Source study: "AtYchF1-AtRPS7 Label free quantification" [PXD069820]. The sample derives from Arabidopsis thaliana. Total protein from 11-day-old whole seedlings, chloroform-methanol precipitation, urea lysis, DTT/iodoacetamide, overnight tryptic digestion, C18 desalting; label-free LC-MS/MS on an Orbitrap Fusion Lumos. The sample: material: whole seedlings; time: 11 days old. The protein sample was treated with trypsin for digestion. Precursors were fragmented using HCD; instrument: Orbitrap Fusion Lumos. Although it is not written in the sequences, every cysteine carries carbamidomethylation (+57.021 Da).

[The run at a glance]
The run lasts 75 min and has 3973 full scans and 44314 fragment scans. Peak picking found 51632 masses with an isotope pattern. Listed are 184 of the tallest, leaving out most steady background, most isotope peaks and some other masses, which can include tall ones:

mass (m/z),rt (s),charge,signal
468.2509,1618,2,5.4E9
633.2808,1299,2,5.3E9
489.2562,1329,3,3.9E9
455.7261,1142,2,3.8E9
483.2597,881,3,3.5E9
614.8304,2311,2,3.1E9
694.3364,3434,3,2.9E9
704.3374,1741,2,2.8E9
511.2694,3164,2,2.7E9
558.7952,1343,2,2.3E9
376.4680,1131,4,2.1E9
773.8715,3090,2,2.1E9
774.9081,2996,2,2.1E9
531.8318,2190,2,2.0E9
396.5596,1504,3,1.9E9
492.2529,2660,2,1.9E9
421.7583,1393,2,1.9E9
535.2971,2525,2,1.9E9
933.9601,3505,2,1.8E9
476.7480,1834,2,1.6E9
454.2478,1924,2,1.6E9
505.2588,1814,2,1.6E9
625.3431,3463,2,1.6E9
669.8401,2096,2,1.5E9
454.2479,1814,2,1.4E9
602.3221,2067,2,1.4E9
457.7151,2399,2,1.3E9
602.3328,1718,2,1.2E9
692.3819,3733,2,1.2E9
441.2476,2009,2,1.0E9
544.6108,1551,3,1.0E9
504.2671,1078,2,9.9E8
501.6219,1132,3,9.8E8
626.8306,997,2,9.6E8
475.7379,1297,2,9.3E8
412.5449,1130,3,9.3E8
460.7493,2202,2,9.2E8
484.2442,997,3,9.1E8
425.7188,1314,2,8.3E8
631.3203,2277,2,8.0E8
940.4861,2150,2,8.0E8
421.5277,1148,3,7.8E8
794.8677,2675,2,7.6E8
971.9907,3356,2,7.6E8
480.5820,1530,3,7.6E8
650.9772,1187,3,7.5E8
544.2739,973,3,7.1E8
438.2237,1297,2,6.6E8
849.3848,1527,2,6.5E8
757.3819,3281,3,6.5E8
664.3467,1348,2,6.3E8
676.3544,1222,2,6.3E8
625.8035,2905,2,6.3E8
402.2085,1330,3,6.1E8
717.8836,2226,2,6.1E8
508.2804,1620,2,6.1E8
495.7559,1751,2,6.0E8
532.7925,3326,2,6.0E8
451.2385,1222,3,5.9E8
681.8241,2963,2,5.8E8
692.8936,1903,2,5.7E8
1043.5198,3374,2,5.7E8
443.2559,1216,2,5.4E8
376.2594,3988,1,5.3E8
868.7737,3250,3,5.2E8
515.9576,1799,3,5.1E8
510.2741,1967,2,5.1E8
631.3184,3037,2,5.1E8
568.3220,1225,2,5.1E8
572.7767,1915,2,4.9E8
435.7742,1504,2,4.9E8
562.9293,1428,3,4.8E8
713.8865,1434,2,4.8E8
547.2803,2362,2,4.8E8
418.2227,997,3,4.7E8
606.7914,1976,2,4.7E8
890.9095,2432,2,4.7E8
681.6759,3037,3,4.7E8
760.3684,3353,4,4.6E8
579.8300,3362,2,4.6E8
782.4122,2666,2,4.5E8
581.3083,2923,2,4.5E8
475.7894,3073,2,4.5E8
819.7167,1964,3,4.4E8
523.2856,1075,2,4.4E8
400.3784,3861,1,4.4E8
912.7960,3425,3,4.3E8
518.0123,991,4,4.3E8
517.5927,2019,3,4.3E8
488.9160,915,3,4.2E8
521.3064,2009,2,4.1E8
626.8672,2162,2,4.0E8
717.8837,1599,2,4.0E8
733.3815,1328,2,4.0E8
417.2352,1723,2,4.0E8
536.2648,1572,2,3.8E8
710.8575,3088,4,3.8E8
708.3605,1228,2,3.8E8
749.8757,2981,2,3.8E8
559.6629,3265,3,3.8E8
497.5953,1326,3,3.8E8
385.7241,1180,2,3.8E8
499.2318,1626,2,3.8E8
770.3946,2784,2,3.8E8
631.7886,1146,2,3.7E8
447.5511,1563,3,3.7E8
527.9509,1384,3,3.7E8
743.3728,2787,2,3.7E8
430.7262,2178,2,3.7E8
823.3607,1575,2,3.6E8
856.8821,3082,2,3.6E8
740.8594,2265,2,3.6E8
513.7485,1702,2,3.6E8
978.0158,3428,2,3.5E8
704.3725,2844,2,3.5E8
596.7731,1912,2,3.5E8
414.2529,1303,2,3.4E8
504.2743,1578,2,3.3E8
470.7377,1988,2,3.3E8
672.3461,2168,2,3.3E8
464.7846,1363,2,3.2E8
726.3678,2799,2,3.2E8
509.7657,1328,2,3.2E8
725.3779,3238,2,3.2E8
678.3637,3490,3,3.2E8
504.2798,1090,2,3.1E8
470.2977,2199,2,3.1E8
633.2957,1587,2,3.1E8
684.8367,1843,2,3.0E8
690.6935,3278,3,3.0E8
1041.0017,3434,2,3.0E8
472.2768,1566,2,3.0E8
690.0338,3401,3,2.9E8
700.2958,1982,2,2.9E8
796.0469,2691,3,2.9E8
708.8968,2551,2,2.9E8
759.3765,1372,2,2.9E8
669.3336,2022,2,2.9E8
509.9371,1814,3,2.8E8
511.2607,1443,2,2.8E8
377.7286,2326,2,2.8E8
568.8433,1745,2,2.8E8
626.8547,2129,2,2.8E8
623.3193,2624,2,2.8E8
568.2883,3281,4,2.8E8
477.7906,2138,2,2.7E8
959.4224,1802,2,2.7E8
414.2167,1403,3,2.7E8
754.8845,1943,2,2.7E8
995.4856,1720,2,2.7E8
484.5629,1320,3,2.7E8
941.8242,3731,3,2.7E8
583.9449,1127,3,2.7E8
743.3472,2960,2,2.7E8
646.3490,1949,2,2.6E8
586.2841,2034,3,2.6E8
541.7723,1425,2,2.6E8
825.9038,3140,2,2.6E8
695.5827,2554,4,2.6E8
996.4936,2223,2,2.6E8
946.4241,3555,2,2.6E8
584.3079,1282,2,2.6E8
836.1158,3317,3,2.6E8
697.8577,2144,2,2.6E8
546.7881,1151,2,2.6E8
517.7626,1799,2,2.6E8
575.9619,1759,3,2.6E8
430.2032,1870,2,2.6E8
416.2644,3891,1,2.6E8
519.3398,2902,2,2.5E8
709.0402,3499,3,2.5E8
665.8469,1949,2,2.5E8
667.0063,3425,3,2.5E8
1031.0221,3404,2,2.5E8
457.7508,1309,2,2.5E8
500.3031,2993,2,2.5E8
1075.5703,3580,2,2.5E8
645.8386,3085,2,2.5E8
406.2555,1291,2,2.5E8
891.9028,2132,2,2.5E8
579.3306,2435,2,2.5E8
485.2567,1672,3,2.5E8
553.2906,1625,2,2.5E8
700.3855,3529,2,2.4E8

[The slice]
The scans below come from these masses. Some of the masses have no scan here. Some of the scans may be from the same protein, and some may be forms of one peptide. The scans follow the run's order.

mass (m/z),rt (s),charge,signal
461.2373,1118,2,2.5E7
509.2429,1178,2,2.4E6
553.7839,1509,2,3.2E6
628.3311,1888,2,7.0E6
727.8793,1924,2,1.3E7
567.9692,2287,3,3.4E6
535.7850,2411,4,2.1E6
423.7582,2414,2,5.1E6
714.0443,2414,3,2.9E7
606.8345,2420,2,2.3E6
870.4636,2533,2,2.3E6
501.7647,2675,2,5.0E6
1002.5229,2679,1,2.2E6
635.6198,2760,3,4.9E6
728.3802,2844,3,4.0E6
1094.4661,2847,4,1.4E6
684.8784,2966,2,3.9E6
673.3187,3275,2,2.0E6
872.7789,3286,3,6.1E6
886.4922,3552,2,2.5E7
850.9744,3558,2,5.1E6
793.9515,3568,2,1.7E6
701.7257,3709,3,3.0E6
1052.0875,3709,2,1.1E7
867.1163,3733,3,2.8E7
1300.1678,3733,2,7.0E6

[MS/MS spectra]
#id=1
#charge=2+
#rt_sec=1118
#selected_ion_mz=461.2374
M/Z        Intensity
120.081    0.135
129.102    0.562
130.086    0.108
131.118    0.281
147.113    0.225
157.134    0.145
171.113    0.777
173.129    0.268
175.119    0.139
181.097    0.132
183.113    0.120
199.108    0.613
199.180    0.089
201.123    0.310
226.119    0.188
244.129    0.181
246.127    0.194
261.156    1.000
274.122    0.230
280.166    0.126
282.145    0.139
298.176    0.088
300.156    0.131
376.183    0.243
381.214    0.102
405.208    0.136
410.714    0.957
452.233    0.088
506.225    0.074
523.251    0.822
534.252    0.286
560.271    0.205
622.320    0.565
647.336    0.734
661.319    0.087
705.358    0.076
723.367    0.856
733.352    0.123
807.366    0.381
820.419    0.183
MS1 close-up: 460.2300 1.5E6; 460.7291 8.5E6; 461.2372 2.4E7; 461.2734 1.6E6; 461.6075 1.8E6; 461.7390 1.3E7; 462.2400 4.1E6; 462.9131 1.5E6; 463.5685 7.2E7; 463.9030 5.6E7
Best match: TPTVFDNK
Reliability: 0.99
Protein: Peroxidase 32 (PER32, Q9LHB9) (or a close relative)
Annotated peaks: 120.081 [imm(F)] | 129.102 [y1-H2O] | 130.086 [y1-NH3] | 147.113 [y1] | 171.113 [a2] | 173.129 [internal-TV-CO] | 181.097 [b2-H2O] | 183.113 [internal-TV-H2O] | 199.108 [b2] | 201.123 [internal-TV] | 244.129 [y2-NH3] | 261.156 [y2] | 280.166 [internal-PTV-H2O] | 282.145 [b3-H2O] | 298.176 [internal-PTV] | 300.156 [b3] | 376.183 [y3] | 381.214 [b4-H2O] | 410.714 [y7 2+] | 452.233 [parent-H2O 2+] | 506.225 [y4-NH3] | 523.251 [y4] | 560.271 [internal-PTVFD] | 622.320 [y5] | 661.319 [b6] | 705.358 [y6-H2O] | 723.367 [y6] | 820.419 [y7]
Looks chimeric with: LCLETER, 2+, precursor 460.73. Ions: 175.119 [y1] | 274.122 [b2] | 405.208 [y3] | 534.252 [y4] | 647.336 [y5] | 807.366 [y6]

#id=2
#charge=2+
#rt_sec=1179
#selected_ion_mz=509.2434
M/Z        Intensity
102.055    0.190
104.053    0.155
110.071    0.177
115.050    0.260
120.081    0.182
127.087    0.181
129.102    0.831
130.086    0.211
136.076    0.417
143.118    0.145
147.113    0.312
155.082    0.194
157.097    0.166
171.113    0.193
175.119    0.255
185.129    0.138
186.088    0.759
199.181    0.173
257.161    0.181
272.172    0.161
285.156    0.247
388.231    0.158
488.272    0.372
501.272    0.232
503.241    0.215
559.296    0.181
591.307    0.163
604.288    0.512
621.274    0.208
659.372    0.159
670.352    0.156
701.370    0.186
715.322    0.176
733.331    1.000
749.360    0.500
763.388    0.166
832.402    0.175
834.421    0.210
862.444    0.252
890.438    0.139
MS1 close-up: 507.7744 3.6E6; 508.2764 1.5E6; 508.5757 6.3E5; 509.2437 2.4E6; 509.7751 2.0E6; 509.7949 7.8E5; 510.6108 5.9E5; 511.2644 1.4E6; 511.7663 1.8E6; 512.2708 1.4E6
Best match: [Carbamyl]-AAVETACPR
Reliability: 0.85
Lower-ranked matches: anything else, 0.15
Protein: Peroxidase 32 (PER32, Q9LHB9)
Annotated peaks: 102.055 [imm(E)] | 115.050 [b1] | 175.119 [y1] | 186.088 [b2] | 257.161 [a3] | 272.172 [y2] | 285.156 [b3] | 503.241 [y4] | 604.288 [y5] | 715.322 [y6-H2O] | 733.331 [y6] | 832.402 [y7]

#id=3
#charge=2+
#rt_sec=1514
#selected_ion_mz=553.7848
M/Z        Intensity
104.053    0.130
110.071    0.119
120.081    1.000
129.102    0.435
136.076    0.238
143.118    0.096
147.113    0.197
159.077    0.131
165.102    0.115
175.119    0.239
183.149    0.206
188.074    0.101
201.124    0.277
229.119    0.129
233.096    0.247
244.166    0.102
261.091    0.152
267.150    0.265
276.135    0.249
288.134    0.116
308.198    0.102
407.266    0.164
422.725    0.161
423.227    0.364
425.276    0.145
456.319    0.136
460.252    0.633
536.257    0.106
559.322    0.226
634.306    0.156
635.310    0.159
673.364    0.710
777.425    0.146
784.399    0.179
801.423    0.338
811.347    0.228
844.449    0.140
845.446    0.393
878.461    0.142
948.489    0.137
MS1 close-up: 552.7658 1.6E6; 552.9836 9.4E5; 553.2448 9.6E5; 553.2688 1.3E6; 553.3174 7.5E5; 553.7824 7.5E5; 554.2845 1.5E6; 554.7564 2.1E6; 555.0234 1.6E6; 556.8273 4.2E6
Best match: ASFQNVGLDR
Reliability: 0.99
Protein: Peroxidase 32 (PER32, Q9LHB9)
Annotated peaks: 120.081 [imm(F)] | 159.077 [b2] | 175.119 [y1] | 288.134 [b3-H2O] | 460.252 [y4] | 559.322 [y5] | 673.364 [y6] | 784.399 [y7-NH3] | 801.423 [y7] | 948.489 [y8]

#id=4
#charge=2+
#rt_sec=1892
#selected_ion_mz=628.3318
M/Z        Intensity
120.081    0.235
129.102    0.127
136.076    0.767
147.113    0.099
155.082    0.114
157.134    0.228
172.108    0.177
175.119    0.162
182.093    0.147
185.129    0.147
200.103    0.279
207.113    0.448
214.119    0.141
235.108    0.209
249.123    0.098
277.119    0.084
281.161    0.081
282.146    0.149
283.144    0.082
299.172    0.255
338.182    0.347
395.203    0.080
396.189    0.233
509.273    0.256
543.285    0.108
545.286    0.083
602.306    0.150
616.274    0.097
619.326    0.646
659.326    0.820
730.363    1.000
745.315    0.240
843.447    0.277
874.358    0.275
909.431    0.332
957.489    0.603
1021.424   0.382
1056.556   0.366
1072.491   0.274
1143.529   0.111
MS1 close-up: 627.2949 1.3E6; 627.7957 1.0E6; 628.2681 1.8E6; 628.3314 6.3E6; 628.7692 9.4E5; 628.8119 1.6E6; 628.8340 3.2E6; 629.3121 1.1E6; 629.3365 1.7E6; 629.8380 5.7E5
Best match: QAVNLAGGPSWR
Reliability: 0.99
Protein: Peroxidase 32 (PER32, Q9LHB9)
Annotated peaks: 155.082 [internal-GP] | 157.134 [internal-LA-CO] | 172.108 [a2] | 175.119 [y1] | 182.093 [b2-H2O] | 185.129 [internal-LA] | 200.103 [b2] | 214.119 [internal-VN] | 281.161 [b3-H2O] | 282.146 [b3-NH3] | 299.172 [b3] | 395.203 [b4-H2O] | 396.189 [b4-NH3] | 509.273 [b5-NH3] | 545.286 [y4] | 602.306 [y5] | 619.326 [parent-H2O 2+] | 659.326 [y6] | 730.363 [y7] | 843.447 [y8] | 957.489 [y9] | 1056.556 [y10]

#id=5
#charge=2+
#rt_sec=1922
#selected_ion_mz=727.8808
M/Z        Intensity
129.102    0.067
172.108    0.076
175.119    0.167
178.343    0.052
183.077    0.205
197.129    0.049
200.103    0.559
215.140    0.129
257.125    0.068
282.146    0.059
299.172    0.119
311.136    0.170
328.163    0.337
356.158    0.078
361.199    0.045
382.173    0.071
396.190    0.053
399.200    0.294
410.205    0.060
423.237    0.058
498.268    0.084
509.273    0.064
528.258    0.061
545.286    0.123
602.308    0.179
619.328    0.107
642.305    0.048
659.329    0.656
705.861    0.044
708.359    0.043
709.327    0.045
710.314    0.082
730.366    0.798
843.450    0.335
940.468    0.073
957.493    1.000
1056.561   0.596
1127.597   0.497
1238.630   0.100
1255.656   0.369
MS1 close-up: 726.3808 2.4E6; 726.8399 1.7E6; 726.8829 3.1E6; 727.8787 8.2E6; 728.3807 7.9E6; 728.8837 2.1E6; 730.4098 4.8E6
Against scan 4, this peptide measures about 199.10 Da heavier. Recurring here: that scan's y1, y4, y5, y6, y7, y8, y9 and y10. Moved by the same mass: scan 4's b2 to 399.200 (b4 here), b3 to 498.268 (b5 here).
Best match: AQQAVNLAGGPSWR
Reliability: 0.99
Protein: Peroxidase 32 (PER32, Q9LHB9)
Annotated peaks: 172.108 [a2] | 175.119 [y1] | 183.077 [b2-NH3] | 200.103 [b2] | 257.125 [internal-QQ] | 299.172 [internal-QAV] | 311.136 [b3-NH3] | 328.163 [b3] | 361.199 [y2] | 382.173 [b4-NH3] | 399.200 [b4] | 498.268 [b5] | 528.258 [y4-NH3] | 545.286 [y4] | 602.308 [y5] | 619.328 [y12-H2O 2+] | 642.305 [y6-NH3] | 659.329 [y6] | 730.366 [y7] | 843.450 [y8] | 940.468 [y9-NH3] | 957.493 [y9] | 1056.561 [y10] | 1127.597 [y11] | 1238.630 [y12-NH3] | 1255.656 [y12]

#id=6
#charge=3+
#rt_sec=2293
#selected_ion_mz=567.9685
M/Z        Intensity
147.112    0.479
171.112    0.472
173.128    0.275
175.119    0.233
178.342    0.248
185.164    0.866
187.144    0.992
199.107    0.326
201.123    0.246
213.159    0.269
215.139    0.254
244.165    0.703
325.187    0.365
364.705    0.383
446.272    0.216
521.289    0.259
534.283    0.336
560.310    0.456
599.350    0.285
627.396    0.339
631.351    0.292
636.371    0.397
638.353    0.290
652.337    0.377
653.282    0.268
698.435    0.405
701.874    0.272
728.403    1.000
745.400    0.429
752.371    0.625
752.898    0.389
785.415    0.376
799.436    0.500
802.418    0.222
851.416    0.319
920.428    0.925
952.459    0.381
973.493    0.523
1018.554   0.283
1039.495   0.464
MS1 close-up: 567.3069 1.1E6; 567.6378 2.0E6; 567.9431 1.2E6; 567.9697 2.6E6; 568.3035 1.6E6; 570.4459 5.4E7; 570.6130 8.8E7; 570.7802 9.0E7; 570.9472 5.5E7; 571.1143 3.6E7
Best match: TPTVFDNKYYVNLK
Reliability: 0.99
Protein: Peroxidase 32 (PER32, Q9LHB9) (or a close relative)
Annotated peaks: 147.112 [y1] | 171.112 [a2] | 199.107 [b2] | 521.289 [y8 2+] | 534.283 [y13 3+] | 636.371 [y5] | 652.337 [y10 2+] | 701.874 [y11 2+] | 799.436 [y6]

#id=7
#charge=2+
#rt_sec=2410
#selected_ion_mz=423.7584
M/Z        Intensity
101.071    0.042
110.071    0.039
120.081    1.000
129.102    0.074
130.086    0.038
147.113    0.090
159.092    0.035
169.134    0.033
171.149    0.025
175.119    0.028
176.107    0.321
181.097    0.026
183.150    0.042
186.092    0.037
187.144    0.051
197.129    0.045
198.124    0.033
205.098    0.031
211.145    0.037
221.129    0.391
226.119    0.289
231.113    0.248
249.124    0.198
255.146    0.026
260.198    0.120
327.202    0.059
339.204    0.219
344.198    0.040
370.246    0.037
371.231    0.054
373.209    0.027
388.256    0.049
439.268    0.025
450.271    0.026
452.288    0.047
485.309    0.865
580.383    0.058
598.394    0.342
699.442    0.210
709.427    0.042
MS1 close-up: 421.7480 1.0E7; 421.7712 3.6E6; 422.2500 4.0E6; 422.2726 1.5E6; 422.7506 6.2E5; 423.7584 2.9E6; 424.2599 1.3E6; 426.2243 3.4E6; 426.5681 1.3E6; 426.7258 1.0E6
Best match: FTLPQLK
Reliability: 0.99
Protein: Peroxidase 32 (PER32, Q9LHB9) (or a close relative)
Annotated peaks: 101.071 [imm(Q)] | 120.081 [imm(F)] | 129.102 [y1-H2O] | 130.086 [y1-NH3] | 147.113 [y1] | 183.150 [internal-LP-CO] | 198.124 [internal-PQ-CO] | 211.145 [internal-LP] | 221.129 [a2] | 226.119 [internal-PQ] | 231.113 [b2-H2O] | 249.124 [b2] | 260.198 [y2] | 339.204 [internal-LPQ] | 344.198 [b3-H2O] | 370.246 [y3-H2O] | 371.231 [y3-NH3] | 388.256 [y3] | 452.288 [internal-LPQL] | 485.309 [y4] | 598.394 [y5] | 699.442 [y6]

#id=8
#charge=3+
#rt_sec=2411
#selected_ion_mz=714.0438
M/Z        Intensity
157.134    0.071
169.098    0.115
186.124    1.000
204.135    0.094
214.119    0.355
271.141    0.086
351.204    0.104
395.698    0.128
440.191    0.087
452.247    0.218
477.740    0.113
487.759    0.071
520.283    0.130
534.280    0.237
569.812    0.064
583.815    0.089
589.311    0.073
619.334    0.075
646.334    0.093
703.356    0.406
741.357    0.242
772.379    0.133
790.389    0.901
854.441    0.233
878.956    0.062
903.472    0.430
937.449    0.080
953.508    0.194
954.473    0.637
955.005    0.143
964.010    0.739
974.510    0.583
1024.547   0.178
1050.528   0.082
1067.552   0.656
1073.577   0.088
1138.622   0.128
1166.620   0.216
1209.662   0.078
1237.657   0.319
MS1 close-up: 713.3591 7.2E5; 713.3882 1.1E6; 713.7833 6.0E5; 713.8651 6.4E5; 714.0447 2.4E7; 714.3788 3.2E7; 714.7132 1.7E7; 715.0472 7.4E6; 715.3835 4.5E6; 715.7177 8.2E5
Best match: NVGLDRPSDLVALSGGHTFGK
Reliability: 0.99
Protein: Peroxidase 32 (PER32, Q9LHB9) (or a close relative)
Annotated peaks: 186.124 [a2] | 204.135 [y2] | 214.119 [b2] | 271.141 [b3] | 351.204 [y3] | 395.698 [y8 2+] | 477.740 [b9 2+] | 487.759 [y10 2+] | 534.280 [b10 2+] | 583.815 [b11 2+] | 589.311 [y5] | 619.334 [b12 2+] | 646.334 [y6] | 703.356 [y7] | 772.379 [y8-H2O] | 790.389 [y8] | 878.956 [y17 2+] | 903.472 [y9] | 937.449 [b9-NH3] | 954.473 [b9] | 955.005 [y19-H2O 2+] | 964.010 [y19 2+] | 974.510 [y10] | 1050.528 [b10-NH3] | 1067.552 [b10] | 1073.577 [y11] | 1138.622 [a11] | 1166.620 [b11] | 1209.662 [a12] | 1237.657 [b12]

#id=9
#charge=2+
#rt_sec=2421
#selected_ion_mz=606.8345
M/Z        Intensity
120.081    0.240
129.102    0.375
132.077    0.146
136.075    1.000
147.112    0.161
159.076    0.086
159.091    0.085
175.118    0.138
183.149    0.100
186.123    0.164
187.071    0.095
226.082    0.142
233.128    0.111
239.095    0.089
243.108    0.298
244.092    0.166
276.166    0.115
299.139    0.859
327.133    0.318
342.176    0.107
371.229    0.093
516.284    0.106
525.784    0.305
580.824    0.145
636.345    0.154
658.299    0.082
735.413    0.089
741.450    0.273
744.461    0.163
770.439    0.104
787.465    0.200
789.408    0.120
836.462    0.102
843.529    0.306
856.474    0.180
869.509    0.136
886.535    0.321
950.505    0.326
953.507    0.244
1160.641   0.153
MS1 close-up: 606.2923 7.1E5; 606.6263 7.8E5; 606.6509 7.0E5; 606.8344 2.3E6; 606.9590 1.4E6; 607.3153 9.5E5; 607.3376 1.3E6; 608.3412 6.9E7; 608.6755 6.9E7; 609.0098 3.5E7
Best match: YYVNLK[Carbamyl]ELK
Reliability: 0.40
Lower-ranked matches: anything else, 0.60
Protein: Peroxidase 32 (PER32, Q9LHB9), if the peptide is right
Annotated peaks: 129.102 [y1-H2O] | 136.075 [imm(Y)] | 147.112 [y1] | 299.139 [a2] | 327.133 [b2] | 371.229 [y3-H2O] | 770.439 [y6-NH3] | 787.465 [y6] | 869.509 [y7-NH3] | 886.535 [y7]

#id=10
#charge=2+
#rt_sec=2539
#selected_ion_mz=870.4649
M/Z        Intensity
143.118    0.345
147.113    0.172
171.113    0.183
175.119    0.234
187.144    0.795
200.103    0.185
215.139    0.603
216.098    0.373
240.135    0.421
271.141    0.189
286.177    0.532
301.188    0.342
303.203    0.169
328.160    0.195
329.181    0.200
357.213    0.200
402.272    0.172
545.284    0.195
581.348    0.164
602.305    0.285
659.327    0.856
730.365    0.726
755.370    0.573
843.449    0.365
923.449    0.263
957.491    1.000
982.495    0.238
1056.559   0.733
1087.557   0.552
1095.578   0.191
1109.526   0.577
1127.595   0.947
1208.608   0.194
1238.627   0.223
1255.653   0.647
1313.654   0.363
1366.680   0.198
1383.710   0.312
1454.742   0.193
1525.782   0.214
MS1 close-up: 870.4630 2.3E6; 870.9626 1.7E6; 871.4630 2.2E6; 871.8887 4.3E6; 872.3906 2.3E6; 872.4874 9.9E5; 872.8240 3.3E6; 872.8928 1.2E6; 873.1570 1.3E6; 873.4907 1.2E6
Against scan 5, the neutral mass is about 285.17 Da heavier. Recurring here: that scan's y5, y6, y7, y8, y9, y10, y11 and y12.
Best match: TIAAQQAVNLAGGPSWR
Reliability: 0.99
Protein: Peroxidase 32 (PER32, Q9LHB9)
Annotated peaks: 143.118 [internal-AV-CO] | 171.113 [internal-AV] | 175.119 [y1] | 187.144 [a2] | 200.103 [internal-AQ] | 215.139 [b2] | 271.141 [internal-AAQ] | 286.177 [b3] | 328.160 [internal-AQQ] | 357.213 [b4] | 545.284 [y4] | 602.305 [y5] | 659.327 [y6] | 730.365 [y7] | 843.449 [y8] | 957.491 [y9] | 1056.559 [y10] | 1127.595 [y11] | 1238.627 [y12-NH3] | 1255.653 [y12] | 1366.680 [y13-NH3] | 1383.710 [y13] | 1454.742 [y14] | 1525.782 [y15]

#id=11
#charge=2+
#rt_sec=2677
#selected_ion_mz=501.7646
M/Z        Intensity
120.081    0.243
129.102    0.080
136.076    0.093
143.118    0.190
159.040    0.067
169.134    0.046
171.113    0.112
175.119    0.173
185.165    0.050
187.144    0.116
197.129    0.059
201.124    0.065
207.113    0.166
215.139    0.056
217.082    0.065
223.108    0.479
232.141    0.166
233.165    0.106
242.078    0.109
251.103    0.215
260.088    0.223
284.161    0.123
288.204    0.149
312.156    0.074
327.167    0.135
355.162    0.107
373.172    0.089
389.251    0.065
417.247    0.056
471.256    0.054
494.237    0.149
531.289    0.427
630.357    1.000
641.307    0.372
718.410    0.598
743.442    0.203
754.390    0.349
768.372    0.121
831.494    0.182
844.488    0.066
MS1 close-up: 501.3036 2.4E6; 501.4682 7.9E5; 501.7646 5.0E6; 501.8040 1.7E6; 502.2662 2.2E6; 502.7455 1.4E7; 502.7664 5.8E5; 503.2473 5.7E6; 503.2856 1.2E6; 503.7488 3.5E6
Best match: [Carbamyl]-DTIVNELR
Reliability: 0.85
Lower-ranked matches: anything else, 0.15
Protein: Peroxidase 32 (PER32, Q9LHB9) (or a close relative)
Annotated peaks: 159.040 [b1] | 175.119 [y1] | 242.078 [b2-H2O] | 260.088 [b2] | 288.204 [y2] | 355.162 [b3-H2O] | 373.172 [b3] | 417.247 [y3] | 531.289 [y4] | 630.357 [y5] | 743.442 [y6] | 844.488 [y7]

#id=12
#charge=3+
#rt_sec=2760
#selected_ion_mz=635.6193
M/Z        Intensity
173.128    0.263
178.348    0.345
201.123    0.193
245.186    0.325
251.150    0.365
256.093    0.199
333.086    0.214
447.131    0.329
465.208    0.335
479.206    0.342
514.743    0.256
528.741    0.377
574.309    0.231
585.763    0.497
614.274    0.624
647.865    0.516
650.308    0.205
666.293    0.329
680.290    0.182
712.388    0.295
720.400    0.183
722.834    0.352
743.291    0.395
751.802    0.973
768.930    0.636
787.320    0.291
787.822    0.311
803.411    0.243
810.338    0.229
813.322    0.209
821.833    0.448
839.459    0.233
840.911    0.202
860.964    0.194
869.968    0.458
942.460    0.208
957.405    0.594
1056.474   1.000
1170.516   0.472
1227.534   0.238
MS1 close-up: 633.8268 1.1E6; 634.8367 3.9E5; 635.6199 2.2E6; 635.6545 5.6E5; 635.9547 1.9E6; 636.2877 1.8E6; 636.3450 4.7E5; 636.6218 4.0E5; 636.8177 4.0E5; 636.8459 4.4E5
Best match: LHFHDCFVNGCDASIL
Reliability: 0.99
Protein: Peroxidase 32 (PER32, Q9LHB9) (or a close relative)
Annotated peaks: 173.128 [internal-SI-CO] | 201.123 [internal-SI] | 245.186 [y2] | 251.150 [b2] | 333.086 [internal-GCD] | 447.131 [internal-NGCD] | 479.206 [b7 2+] | 528.741 [b8 2+] | 585.763 [b9 2+] | 614.274 [b10 2+] | 650.308 [b5] | 743.291 [b12-NH3 2+] | 751.802 [b12 2+] | 787.320 [b13 2+] | 787.822 [b13 2+ 13C] | 810.338 [b6] | 821.833 [b14-H2O 2+] | 957.405 [b7] | 1056.474 [b8] | 1170.516 [b9] | 1227.534 [b10]

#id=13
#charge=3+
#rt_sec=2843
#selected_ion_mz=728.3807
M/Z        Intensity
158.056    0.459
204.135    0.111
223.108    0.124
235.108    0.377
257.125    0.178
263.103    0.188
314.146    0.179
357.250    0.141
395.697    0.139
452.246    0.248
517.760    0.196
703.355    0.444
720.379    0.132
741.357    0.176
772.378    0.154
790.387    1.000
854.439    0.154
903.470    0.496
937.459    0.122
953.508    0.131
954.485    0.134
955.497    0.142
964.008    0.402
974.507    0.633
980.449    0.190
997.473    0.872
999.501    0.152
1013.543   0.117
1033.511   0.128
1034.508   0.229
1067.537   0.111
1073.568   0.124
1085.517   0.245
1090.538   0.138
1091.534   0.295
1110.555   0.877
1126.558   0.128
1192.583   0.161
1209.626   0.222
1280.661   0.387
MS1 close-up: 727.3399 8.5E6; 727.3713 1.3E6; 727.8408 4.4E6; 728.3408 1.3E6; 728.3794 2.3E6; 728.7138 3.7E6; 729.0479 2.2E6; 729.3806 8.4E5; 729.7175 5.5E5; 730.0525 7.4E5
Against scan 8, this peptide measures about 43.01 Da heavier. Recurring here: scan 8's y2, y7, y8, y8 2+, y9, y10, y11 and y19 2+. Moved by the same mass: that scan's b2 to 257.125, b3 to 314.146, b9 to 997.473, b10 to 1110.555, b11 to 1209.626.
Best match: [Carbamyl]-NVGLDRPSDLVALSGGHTFGK
Reliability: 0.90
Protein: Peroxidase 32 (PER32, Q9LHB9) (or a close relative)
Annotated peaks: 158.056 [b1] | 204.135 [y2] | 257.125 [b2] | 314.146 [b3] | 395.697 [y8 2+] | 703.355 [y7] | 772.378 [y8-H2O] | 790.387 [y8] | 903.470 [y9] | 955.497 [y19-NH3 2+] | 964.008 [y19 2+] | 974.507 [y10] | 980.449 [b9-NH3] | 997.473 [b9] | 1013.543 [y20 2+] | 1073.568 [y11] | 1110.555 [b10] | 1209.626 [b11] | 1280.661 [b12]

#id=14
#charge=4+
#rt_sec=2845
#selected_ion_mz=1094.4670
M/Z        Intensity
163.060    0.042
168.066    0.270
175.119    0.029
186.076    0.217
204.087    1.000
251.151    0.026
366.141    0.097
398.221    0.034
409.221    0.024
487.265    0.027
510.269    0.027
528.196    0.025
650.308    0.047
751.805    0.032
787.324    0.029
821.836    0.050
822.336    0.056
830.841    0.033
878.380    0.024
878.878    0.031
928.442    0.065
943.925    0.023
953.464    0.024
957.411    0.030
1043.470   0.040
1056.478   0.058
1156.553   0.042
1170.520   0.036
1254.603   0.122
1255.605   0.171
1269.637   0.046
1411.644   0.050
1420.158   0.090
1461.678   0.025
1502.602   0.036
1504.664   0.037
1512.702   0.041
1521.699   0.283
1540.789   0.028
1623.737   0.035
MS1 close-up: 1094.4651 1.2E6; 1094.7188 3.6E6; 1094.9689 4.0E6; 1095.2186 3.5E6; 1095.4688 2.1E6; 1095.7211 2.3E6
Best match: LHFHDCFVNGCDASILLDNTTSFR carrying about 1534 Da of N-glycan of unsettled composition, taking the precursor as the M+2 isotope peak
Reliability: 0.90
Protein: Peroxidase 32 (PER32, Q9LHB9) (or a close relative)
Annotated peaks: 168.066 [ox HexNAc-2H2O] | 175.119 [y1] | 186.076 [ox HexNAc-H2O] | 204.087 [ox HexNAc] | 251.151 [b2] | 366.141 [ox HexHexNAc] | 398.221 [b3] | 409.221 [y3] | 510.269 [y4] | 528.196 [ox Hex2HexNAc] | 650.308 [b5] | 751.805 [b12 2+] | 787.324 [b13 2+] | 821.836 [b14-H2O 2+] | 822.336 [b14-H2O 2+ 13C] | 830.841 [b14 2+] | 878.380 [b15-H2O 2+] | 878.878 [b15-H2O 2+ 13C] | 943.925 [b16 2+] | 957.411 [b7] | 1056.478 [b8] | 1170.520 [b9] | 1420.158 [Y0 2+] | 1502.602 [b12] | 1521.699 [Y1 2+]

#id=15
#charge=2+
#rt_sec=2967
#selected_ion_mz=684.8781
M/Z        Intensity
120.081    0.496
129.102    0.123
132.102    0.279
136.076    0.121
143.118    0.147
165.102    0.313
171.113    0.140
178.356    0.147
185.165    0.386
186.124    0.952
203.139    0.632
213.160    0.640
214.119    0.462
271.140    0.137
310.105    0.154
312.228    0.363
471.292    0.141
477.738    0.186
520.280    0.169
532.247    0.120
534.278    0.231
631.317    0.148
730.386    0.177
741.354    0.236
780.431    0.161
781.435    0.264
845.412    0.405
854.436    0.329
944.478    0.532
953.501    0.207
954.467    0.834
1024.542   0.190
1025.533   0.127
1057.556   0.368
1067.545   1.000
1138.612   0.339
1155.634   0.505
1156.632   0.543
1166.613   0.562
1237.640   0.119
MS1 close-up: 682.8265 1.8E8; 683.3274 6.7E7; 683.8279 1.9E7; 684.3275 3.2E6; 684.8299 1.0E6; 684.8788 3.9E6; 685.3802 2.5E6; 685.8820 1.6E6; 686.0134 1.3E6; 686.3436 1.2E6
Compared with scan 8, this peptide measures about 771.37 Da lighter. The peaks in common include that scan's b2, b3, b9, b9 2+, b10, b10 2+, b11 and b12. Shifted by that mass: scan 8's y9 to 132.102 (y1 here), y10 to 203.139 (y2 here).
Best match: NVGLDRPSDLVAL
Reliability: 0.99
Protein: Peroxidase 32 (PER32, Q9LHB9) (or a close relative)
Annotated peaks: 132.102 [y1] | 143.118 [internal-GL-CO] | 171.113 [internal-GL] | 185.165 [internal-LV-CO] | 186.124 [a2] | 203.139 [y2] | 213.160 [internal-LV] | 214.119 [b2] | 271.140 [b3] | 477.738 [b9 2+] | 534.278 [b10 2+] | 954.467 [b9] | 1067.545 [b10] | 1138.612 [y11-NH3] | 1155.634 [y11] | 1156.632 [y11 13C] | 1166.613 [b11] | 1237.640 [b12]

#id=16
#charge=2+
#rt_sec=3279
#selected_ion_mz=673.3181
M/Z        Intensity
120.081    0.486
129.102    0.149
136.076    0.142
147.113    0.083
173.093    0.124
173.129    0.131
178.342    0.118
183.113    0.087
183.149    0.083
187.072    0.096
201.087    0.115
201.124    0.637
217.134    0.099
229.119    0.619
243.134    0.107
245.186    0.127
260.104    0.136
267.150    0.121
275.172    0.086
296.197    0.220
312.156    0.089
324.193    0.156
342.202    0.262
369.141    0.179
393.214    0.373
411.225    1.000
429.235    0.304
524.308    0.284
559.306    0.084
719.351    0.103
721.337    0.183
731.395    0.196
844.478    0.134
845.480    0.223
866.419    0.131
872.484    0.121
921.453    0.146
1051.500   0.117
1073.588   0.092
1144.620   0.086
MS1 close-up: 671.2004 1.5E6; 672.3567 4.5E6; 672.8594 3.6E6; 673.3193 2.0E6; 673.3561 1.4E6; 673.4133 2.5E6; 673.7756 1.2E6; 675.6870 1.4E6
Best match: FFNAFVEAMNR
Reliability: 0.90
Protein: Peroxidase 32 (PER32, Q9LHB9) (or a close relative)
Annotated peaks: 120.081 [imm(F)] | 267.150 [a2] | 719.351 [y6] | 866.419 [y7] | 1051.500 [y9]

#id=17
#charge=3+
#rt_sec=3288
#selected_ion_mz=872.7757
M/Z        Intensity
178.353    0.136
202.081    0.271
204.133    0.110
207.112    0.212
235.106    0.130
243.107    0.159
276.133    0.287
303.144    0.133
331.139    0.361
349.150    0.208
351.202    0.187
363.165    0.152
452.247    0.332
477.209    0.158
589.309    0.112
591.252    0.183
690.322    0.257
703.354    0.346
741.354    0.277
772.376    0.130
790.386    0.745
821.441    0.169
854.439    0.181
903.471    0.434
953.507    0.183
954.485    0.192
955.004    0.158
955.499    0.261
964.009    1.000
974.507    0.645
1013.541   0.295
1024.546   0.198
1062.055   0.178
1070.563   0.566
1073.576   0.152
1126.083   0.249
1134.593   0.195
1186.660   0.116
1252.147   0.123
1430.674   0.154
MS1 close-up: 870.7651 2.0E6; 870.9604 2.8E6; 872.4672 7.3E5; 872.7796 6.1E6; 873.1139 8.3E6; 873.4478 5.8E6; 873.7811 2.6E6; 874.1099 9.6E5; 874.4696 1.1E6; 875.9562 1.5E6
Against scan 13, this peptide measures about 433.19 Da heavier. Shared peaks include scan 13's y2, y7, y8, y9, y10, y11, y19 2+ and y20 2+. Moved by the same mass: that scan's b1 to 591.252 (b5 here), b2 to 690.322 (b6 here), b9 to 1430.674 (b13 here).
Best match: [Carbamyl]-ASFQNVGLDRPSDLVALSGGHTFGK
Reliability: 0.90
Protein: Peroxidase 32 (PER32, Q9LHB9)
Annotated peaks: 202.081 [b2] | 204.133 [y2] | 207.112 [internal-SF-CO] | 235.106 [internal-SF] | 243.107 [internal-QN] | 276.133 [internal-FQ] | 331.139 [b3-H2O] | 349.150 [b3] | 351.202 [y3] | 363.165 [internal-SFQ] | 452.247 [y4] | 477.209 [b4] | 589.309 [y5] | 591.252 [b5] | 690.322 [b6] | 703.354 [y7] | 772.376 [b14 2+] | 790.386 [y8] | 821.441 [y16 2+] | 903.471 [y9] | 955.004 [y19-H2O 2+] | 955.499 [y19-NH3 2+] | 964.009 [y19 2+] | 974.507 [y10] | 1013.541 [y20 2+] | 1062.055 [y21-NH3 2+] | 1070.563 [y21 2+] | 1073.576 [y11] | 1126.083 [y22-NH3 2+] | 1134.593 [y22 2+] | 1186.660 [y12] | 1430.674 [b13]

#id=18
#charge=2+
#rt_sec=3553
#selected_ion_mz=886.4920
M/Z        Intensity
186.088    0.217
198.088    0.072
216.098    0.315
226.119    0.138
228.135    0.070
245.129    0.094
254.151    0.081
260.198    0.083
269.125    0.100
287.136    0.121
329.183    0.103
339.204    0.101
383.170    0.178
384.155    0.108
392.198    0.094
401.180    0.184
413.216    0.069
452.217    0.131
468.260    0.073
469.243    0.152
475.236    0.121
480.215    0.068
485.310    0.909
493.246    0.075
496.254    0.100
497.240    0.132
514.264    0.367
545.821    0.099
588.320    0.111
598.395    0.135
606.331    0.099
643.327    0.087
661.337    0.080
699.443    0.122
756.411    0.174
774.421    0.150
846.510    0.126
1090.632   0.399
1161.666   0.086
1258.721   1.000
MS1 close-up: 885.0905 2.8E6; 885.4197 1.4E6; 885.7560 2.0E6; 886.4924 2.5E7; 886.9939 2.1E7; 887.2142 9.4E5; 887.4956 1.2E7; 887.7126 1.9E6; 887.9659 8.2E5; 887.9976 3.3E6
Compared with scan 7, this peptide measures about 925.47 Da heavier. The peaks in common include that scan's y2, y4, y5 and y6.
Best match: ANTNLPAPFFTLPQLK
Reliability: 0.99
Protein: Peroxidase 32 (PER32, Q9LHB9)
Annotated peaks: 186.088 [b2] | 198.088 [internal-NT-H2O] | 216.098 [internal-NT] | 226.119 [internal-PQ] | 228.135 [internal-NL] | 245.129 [internal-PF] | 260.198 [y2] | 269.125 [b3-H2O] | 287.136 [b3] | 329.183 [internal-TNL] | 339.204 [internal-LPQ] | 383.170 [b4-H2O] | 384.155 [b4-NH3] | 392.198 [internal-PFF] | 401.180 [b4] | 413.216 [internal-PAPF] | 485.310 [y4] | 493.246 [internal-PFFT] | 496.254 [b5-H2O] | 497.240 [b5-NH3] | 514.264 [b5] | 545.821 [y9 2+] | 598.395 [y5] | 606.331 [internal-PFFTL] | 661.337 [internal-PAPFFT] | 699.443 [y6] | 846.510 [y7] | 1090.632 [y9] | 1161.666 [y10] | 1258.721 [y11]

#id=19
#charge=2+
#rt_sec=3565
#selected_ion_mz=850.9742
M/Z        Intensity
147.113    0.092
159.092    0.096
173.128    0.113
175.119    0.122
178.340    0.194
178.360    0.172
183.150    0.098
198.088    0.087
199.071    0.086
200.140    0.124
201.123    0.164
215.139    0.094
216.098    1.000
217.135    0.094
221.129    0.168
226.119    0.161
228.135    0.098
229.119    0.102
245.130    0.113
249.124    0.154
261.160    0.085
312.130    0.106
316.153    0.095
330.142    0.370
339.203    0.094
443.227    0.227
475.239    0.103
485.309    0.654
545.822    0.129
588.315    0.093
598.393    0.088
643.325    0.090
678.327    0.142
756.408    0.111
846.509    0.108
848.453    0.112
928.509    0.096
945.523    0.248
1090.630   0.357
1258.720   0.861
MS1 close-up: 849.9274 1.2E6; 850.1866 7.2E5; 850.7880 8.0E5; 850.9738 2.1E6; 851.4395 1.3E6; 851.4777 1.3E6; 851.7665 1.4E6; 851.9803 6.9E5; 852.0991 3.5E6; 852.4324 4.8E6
Against scan 18, this peptide measures about 71.04 Da lighter. Recurring here: that scan's y4, y5, y7, y9, y9 2+ and y11. Moved by the same mass: scan 18's b3 to 216.098 (b2 here), b4 to 330.142 (b3 here), b5 to 443.227 (b4 here).
Best match: NTNLPAPFFTLPQLK
Reliability: 0.99
Protein: Peroxidase 32 (PER32, Q9LHB9)
Annotated peaks: 147.113 [y1] | 198.088 [b2-H2O] | 199.071 [b2-NH3] | 200.140 [internal-NL-CO] | 215.139 [internal-TL] | 216.098 [b2] | 217.135 [internal-PF-CO] | 221.129 [internal-FT-CO] | 226.119 [internal-PQ] | 228.135 [internal-NL] | 245.130 [internal-PF] | 249.124 [internal-FT] | 312.130 [b3-H2O] | 330.142 [b3] | 339.203 [internal-LPQ] | 443.227 [b4] | 485.309 [y4] | 545.822 [y9 2+] | 598.393 [y5] | 846.509 [y7] | 1090.630 [y9] | 1258.720 [y11]

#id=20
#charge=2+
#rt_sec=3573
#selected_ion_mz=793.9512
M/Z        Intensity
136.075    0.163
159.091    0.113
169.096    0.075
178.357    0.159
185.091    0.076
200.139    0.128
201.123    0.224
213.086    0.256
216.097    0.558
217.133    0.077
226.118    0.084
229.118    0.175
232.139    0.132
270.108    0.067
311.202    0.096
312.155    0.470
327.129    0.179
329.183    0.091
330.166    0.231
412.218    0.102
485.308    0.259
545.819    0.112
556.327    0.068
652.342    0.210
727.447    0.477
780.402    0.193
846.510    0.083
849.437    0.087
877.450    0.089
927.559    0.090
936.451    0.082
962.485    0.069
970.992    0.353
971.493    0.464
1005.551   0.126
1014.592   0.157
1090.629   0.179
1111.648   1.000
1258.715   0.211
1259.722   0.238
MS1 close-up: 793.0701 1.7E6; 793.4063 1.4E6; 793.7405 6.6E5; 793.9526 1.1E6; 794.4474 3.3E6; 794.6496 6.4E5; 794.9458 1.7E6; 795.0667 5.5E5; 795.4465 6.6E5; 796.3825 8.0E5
Relative to scan 19, the neutral mass is about 114.05 Da lighter. Shared peaks include that scan's y4, y7, y9, y9 2+ and y11. Shifted by that mass: that scan's b3 to 216.097 (b2 here), b4 to 329.183 (b3 here).
Best match: TNLPAPFFTLPQLK
Reliability: 0.75
Lower-ranked matches: anything else, 0.25
Protein: Peroxidase 32 (PER32, Q9LHB9), if the peptide is right
Annotated peaks: 216.097 [b2] | 312.155 [b3-NH3] | 329.183 [b3] | 485.308 [y4] | 545.819 [y9 2+] | 846.510 [y7] | 971.493 [b9-H2O] | 1090.629 [y9] | 1258.715 [y11] | 1259.722 [y11 13C]

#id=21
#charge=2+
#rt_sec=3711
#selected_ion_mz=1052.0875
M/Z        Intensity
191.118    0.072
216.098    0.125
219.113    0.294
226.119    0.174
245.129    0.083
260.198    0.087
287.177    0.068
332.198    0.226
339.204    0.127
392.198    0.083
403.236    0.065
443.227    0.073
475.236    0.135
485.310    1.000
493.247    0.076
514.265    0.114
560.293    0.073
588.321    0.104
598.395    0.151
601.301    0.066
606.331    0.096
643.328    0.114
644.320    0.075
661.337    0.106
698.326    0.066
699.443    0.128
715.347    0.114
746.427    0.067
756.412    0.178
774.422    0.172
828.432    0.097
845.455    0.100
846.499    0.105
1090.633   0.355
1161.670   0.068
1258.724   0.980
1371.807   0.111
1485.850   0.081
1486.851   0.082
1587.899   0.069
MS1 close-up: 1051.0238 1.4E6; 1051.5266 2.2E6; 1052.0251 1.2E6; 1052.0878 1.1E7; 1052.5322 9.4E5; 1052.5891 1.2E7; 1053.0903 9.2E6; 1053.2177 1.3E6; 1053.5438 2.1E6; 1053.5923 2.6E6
Relative to scan 18, this peptide measures about 331.19 Da heavier. The peaks in common include that scan's y2, y4, y5, y6, y9, y10 and y11. Moved by the same mass: scan 18's b5 to 845.455 (b8 here).
Best match: FALANTNLPAPFFTLPQLK
Reliability: 0.99
Protein: Peroxidase 32 (PER32, Q9LHB9)
Annotated peaks: 191.118 [a2] | 216.098 [internal-NT] | 219.113 [b2] | 226.119 [internal-PQ] | 245.129 [internal-PF] | 260.198 [y2] | 332.198 [b3] | 339.204 [internal-LPQ] | 392.198 [internal-PFF] | 403.236 [b4] | 443.227 [internal-NTNL] | 485.310 [y4] | 493.247 [internal-PFFT] | 598.395 [y5] | 601.301 [b6-NH3] | 606.331 [internal-PFFTL] | 661.337 [internal-PAPFFT] | 699.443 [y6] | 715.347 [b7-NH3] | 828.432 [b8-NH3] | 845.455 [b8] | 1090.633 [y9] | 1161.670 [y10] | 1258.724 [y11] | 1371.807 [y12] | 1485.850 [y13] | 1486.851 [y13 13C]

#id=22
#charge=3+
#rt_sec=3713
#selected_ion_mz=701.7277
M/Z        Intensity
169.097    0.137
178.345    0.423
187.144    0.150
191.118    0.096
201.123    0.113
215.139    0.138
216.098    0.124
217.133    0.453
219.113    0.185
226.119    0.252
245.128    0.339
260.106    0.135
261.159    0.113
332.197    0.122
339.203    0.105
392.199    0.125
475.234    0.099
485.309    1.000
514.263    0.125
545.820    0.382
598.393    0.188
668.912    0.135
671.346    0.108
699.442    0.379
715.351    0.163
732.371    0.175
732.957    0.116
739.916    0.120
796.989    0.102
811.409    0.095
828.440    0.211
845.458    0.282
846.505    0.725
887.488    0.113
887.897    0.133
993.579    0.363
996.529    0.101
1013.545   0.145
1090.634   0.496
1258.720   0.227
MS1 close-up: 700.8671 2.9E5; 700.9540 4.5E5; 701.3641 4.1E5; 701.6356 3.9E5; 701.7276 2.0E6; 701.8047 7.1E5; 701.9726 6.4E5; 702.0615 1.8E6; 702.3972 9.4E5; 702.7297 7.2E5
Same neutral mass as scan 21, in a different charge state and at about the same time. The peaks in common include that scan's b2, b3, b8, y4, y5, y6, y9 and y11.
Best match: FALANTNLPAPFFTLPQLK
Reliability: 0.99
Protein: Peroxidase 32 (PER32, Q9LHB9)
Annotated peaks: 169.097 [internal-PA] | 187.144 [internal-TL-CO] | 191.118 [a2] | 215.139 [internal-TL] | 216.098 [internal-NT] | 217.133 [internal-PF-CO] | 219.113 [b2] | 226.119 [internal-PQ] | 245.128 [internal-PF] | 332.197 [b3] | 339.203 [internal-LPQ] | 392.199 [internal-PFF] | 485.309 [y4] | 545.820 [y9 2+] | 598.393 [y5] | 699.442 [y6] | 732.371 [b7] | 845.458 [b8] | 846.505 [y7] | 993.579 [y8] | 1013.545 [b10] | 1090.634 [y9] | 1258.720 [y11]

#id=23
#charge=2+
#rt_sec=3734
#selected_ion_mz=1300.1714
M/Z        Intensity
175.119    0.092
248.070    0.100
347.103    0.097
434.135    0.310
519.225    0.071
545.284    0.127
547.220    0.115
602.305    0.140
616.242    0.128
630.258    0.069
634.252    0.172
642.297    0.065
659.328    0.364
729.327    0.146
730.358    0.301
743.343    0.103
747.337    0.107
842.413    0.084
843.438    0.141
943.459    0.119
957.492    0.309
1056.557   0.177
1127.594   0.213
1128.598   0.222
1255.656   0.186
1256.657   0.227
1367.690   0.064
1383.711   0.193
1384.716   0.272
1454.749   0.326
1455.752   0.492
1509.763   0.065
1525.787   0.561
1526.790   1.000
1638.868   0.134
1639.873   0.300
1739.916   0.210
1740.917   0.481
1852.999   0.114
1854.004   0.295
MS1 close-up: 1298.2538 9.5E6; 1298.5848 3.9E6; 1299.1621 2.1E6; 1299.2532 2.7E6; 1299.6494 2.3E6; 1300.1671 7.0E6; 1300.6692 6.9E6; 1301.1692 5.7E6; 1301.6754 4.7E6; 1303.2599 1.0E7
Compared with scan 10, this peptide measures about 859.41 Da heavier. Shared peaks include scan 10's y8, y9, y10, y11, y12, y13, y14 and y15.
Best match: TVSCADILTIAAQQAVNLAGGPSWR
Reliability: 0.99
Protein: Peroxidase 32 (PER32, Q9LHB9)
Annotated peaks: 175.119 [y1] | 248.070 [internal-SC] | 347.103 [internal-CAD] | 434.135 [internal-SCAD] | 519.225 [b5] | 545.284 [y4] | 602.305 [y5] | 616.242 [b6-H2O] | 634.252 [b6] | 642.297 [y6-NH3] | 659.328 [y6] | 729.327 [b7-H2O] | 730.358 [y7] | 747.337 [b7] | 842.413 [b8-H2O] | 843.438 [y8] | 943.459 [b9-H2O] | 957.492 [y9] | 1056.557 [y10] | 1127.594 [y11] | 1128.598 [y11 13C] | 1255.656 [y12] | 1256.657 [y12 13C] | 1383.711 [y13] | 1384.716 [y13 13C] | 1454.749 [y14] | 1455.752 [y14 13C] | 1525.787 [y15] | 1526.790 [y15 13C] | 1638.868 [y16] | 1739.916 [y17] | 1852.999 [y18]

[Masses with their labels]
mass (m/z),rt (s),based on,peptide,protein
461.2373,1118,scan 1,TPTVFDNK,PER32 (or a close relative)
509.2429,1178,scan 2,[Carbamyl]-AAVETACPR,PER32
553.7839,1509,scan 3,ASFQNVGLDR,PER32
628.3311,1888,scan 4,QAVNLAGGPSWR,PER32
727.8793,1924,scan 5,AQQAVNLAGGPSWR,PER32
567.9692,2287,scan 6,TPTVFDNKYYVNLK,PER32 (or a close relative)
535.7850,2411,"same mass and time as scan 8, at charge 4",NVGLDRPSDLVALSGGHTFGK,PER32 (or a close relative)
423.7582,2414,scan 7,FTLPQLK,PER32 (or a close relative)
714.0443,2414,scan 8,NVGLDRPSDLVALSGGHTFGK,PER32 (or a close relative)
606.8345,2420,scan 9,YYVNLK[Carbamyl]ELK (only a guess),"PER32, if the peptide is right"
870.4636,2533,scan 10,TIAAQQAVNLAGGPSWR,PER32
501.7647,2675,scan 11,[Carbamyl]-DTIVNELR,PER32 (or a close relative)
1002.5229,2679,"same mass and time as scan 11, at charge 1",[Carbamyl]-DTIVNELR,PER32 (or a close relative)
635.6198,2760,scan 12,LHFHDCFVNGCDASIL,PER32 (or a close relative)
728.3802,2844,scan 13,[Carbamyl]-NVGLDRPSDLVALSGGHTFGK,PER32 (or a close relative)
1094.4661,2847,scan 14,"LHFHDCFVNGCDASILLDNTTSFR with an N-glycan of about 1534 Da, composition not settled, taking the precursor as the M+2 isotope peak",PER32 (or a close relative)
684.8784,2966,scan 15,NVGLDRPSDLVAL,PER32 (or a close relative)
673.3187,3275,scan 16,FFNAFVEAMNR,PER32 (or a close relative)
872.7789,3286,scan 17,[Carbamyl]-ASFQNVGLDRPSDLVALSGGHTFGK,PER32
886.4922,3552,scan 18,ANTNLPAPFFTLPQLK,PER32
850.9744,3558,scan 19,NTNLPAPFFTLPQLK,PER32
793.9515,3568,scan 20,TNLPAPFFTLPQLK (uncertain),"PER32, if the peptide is right"
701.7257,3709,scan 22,FALANTNLPAPFFTLPQLK,PER32
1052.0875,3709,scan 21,FALANTNLPAPFFTLPQLK,PER32
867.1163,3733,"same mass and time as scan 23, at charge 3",TVSCADILTIAAQQAVNLAGGPSWR,PER32
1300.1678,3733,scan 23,TVSCADILTIAAQQAVNLAGGPSWR,PER32

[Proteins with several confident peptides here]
- Scans 1, 2, 3, 4, 5, 6, 7, 8, 10, 11, 12, 13, 14, 15, 16, 17, 18, 19, 21, 22 and 23: 19 peptides of Peroxidase 32 (PER32, Q9LHB9). These scans cover residues 49-56, 68-91, 114-147, 160-203, 254-267 and 302-312 of its 352 residues. 9 of the peptides could also come from a close relative. Scans 9 and 20 may belong here too.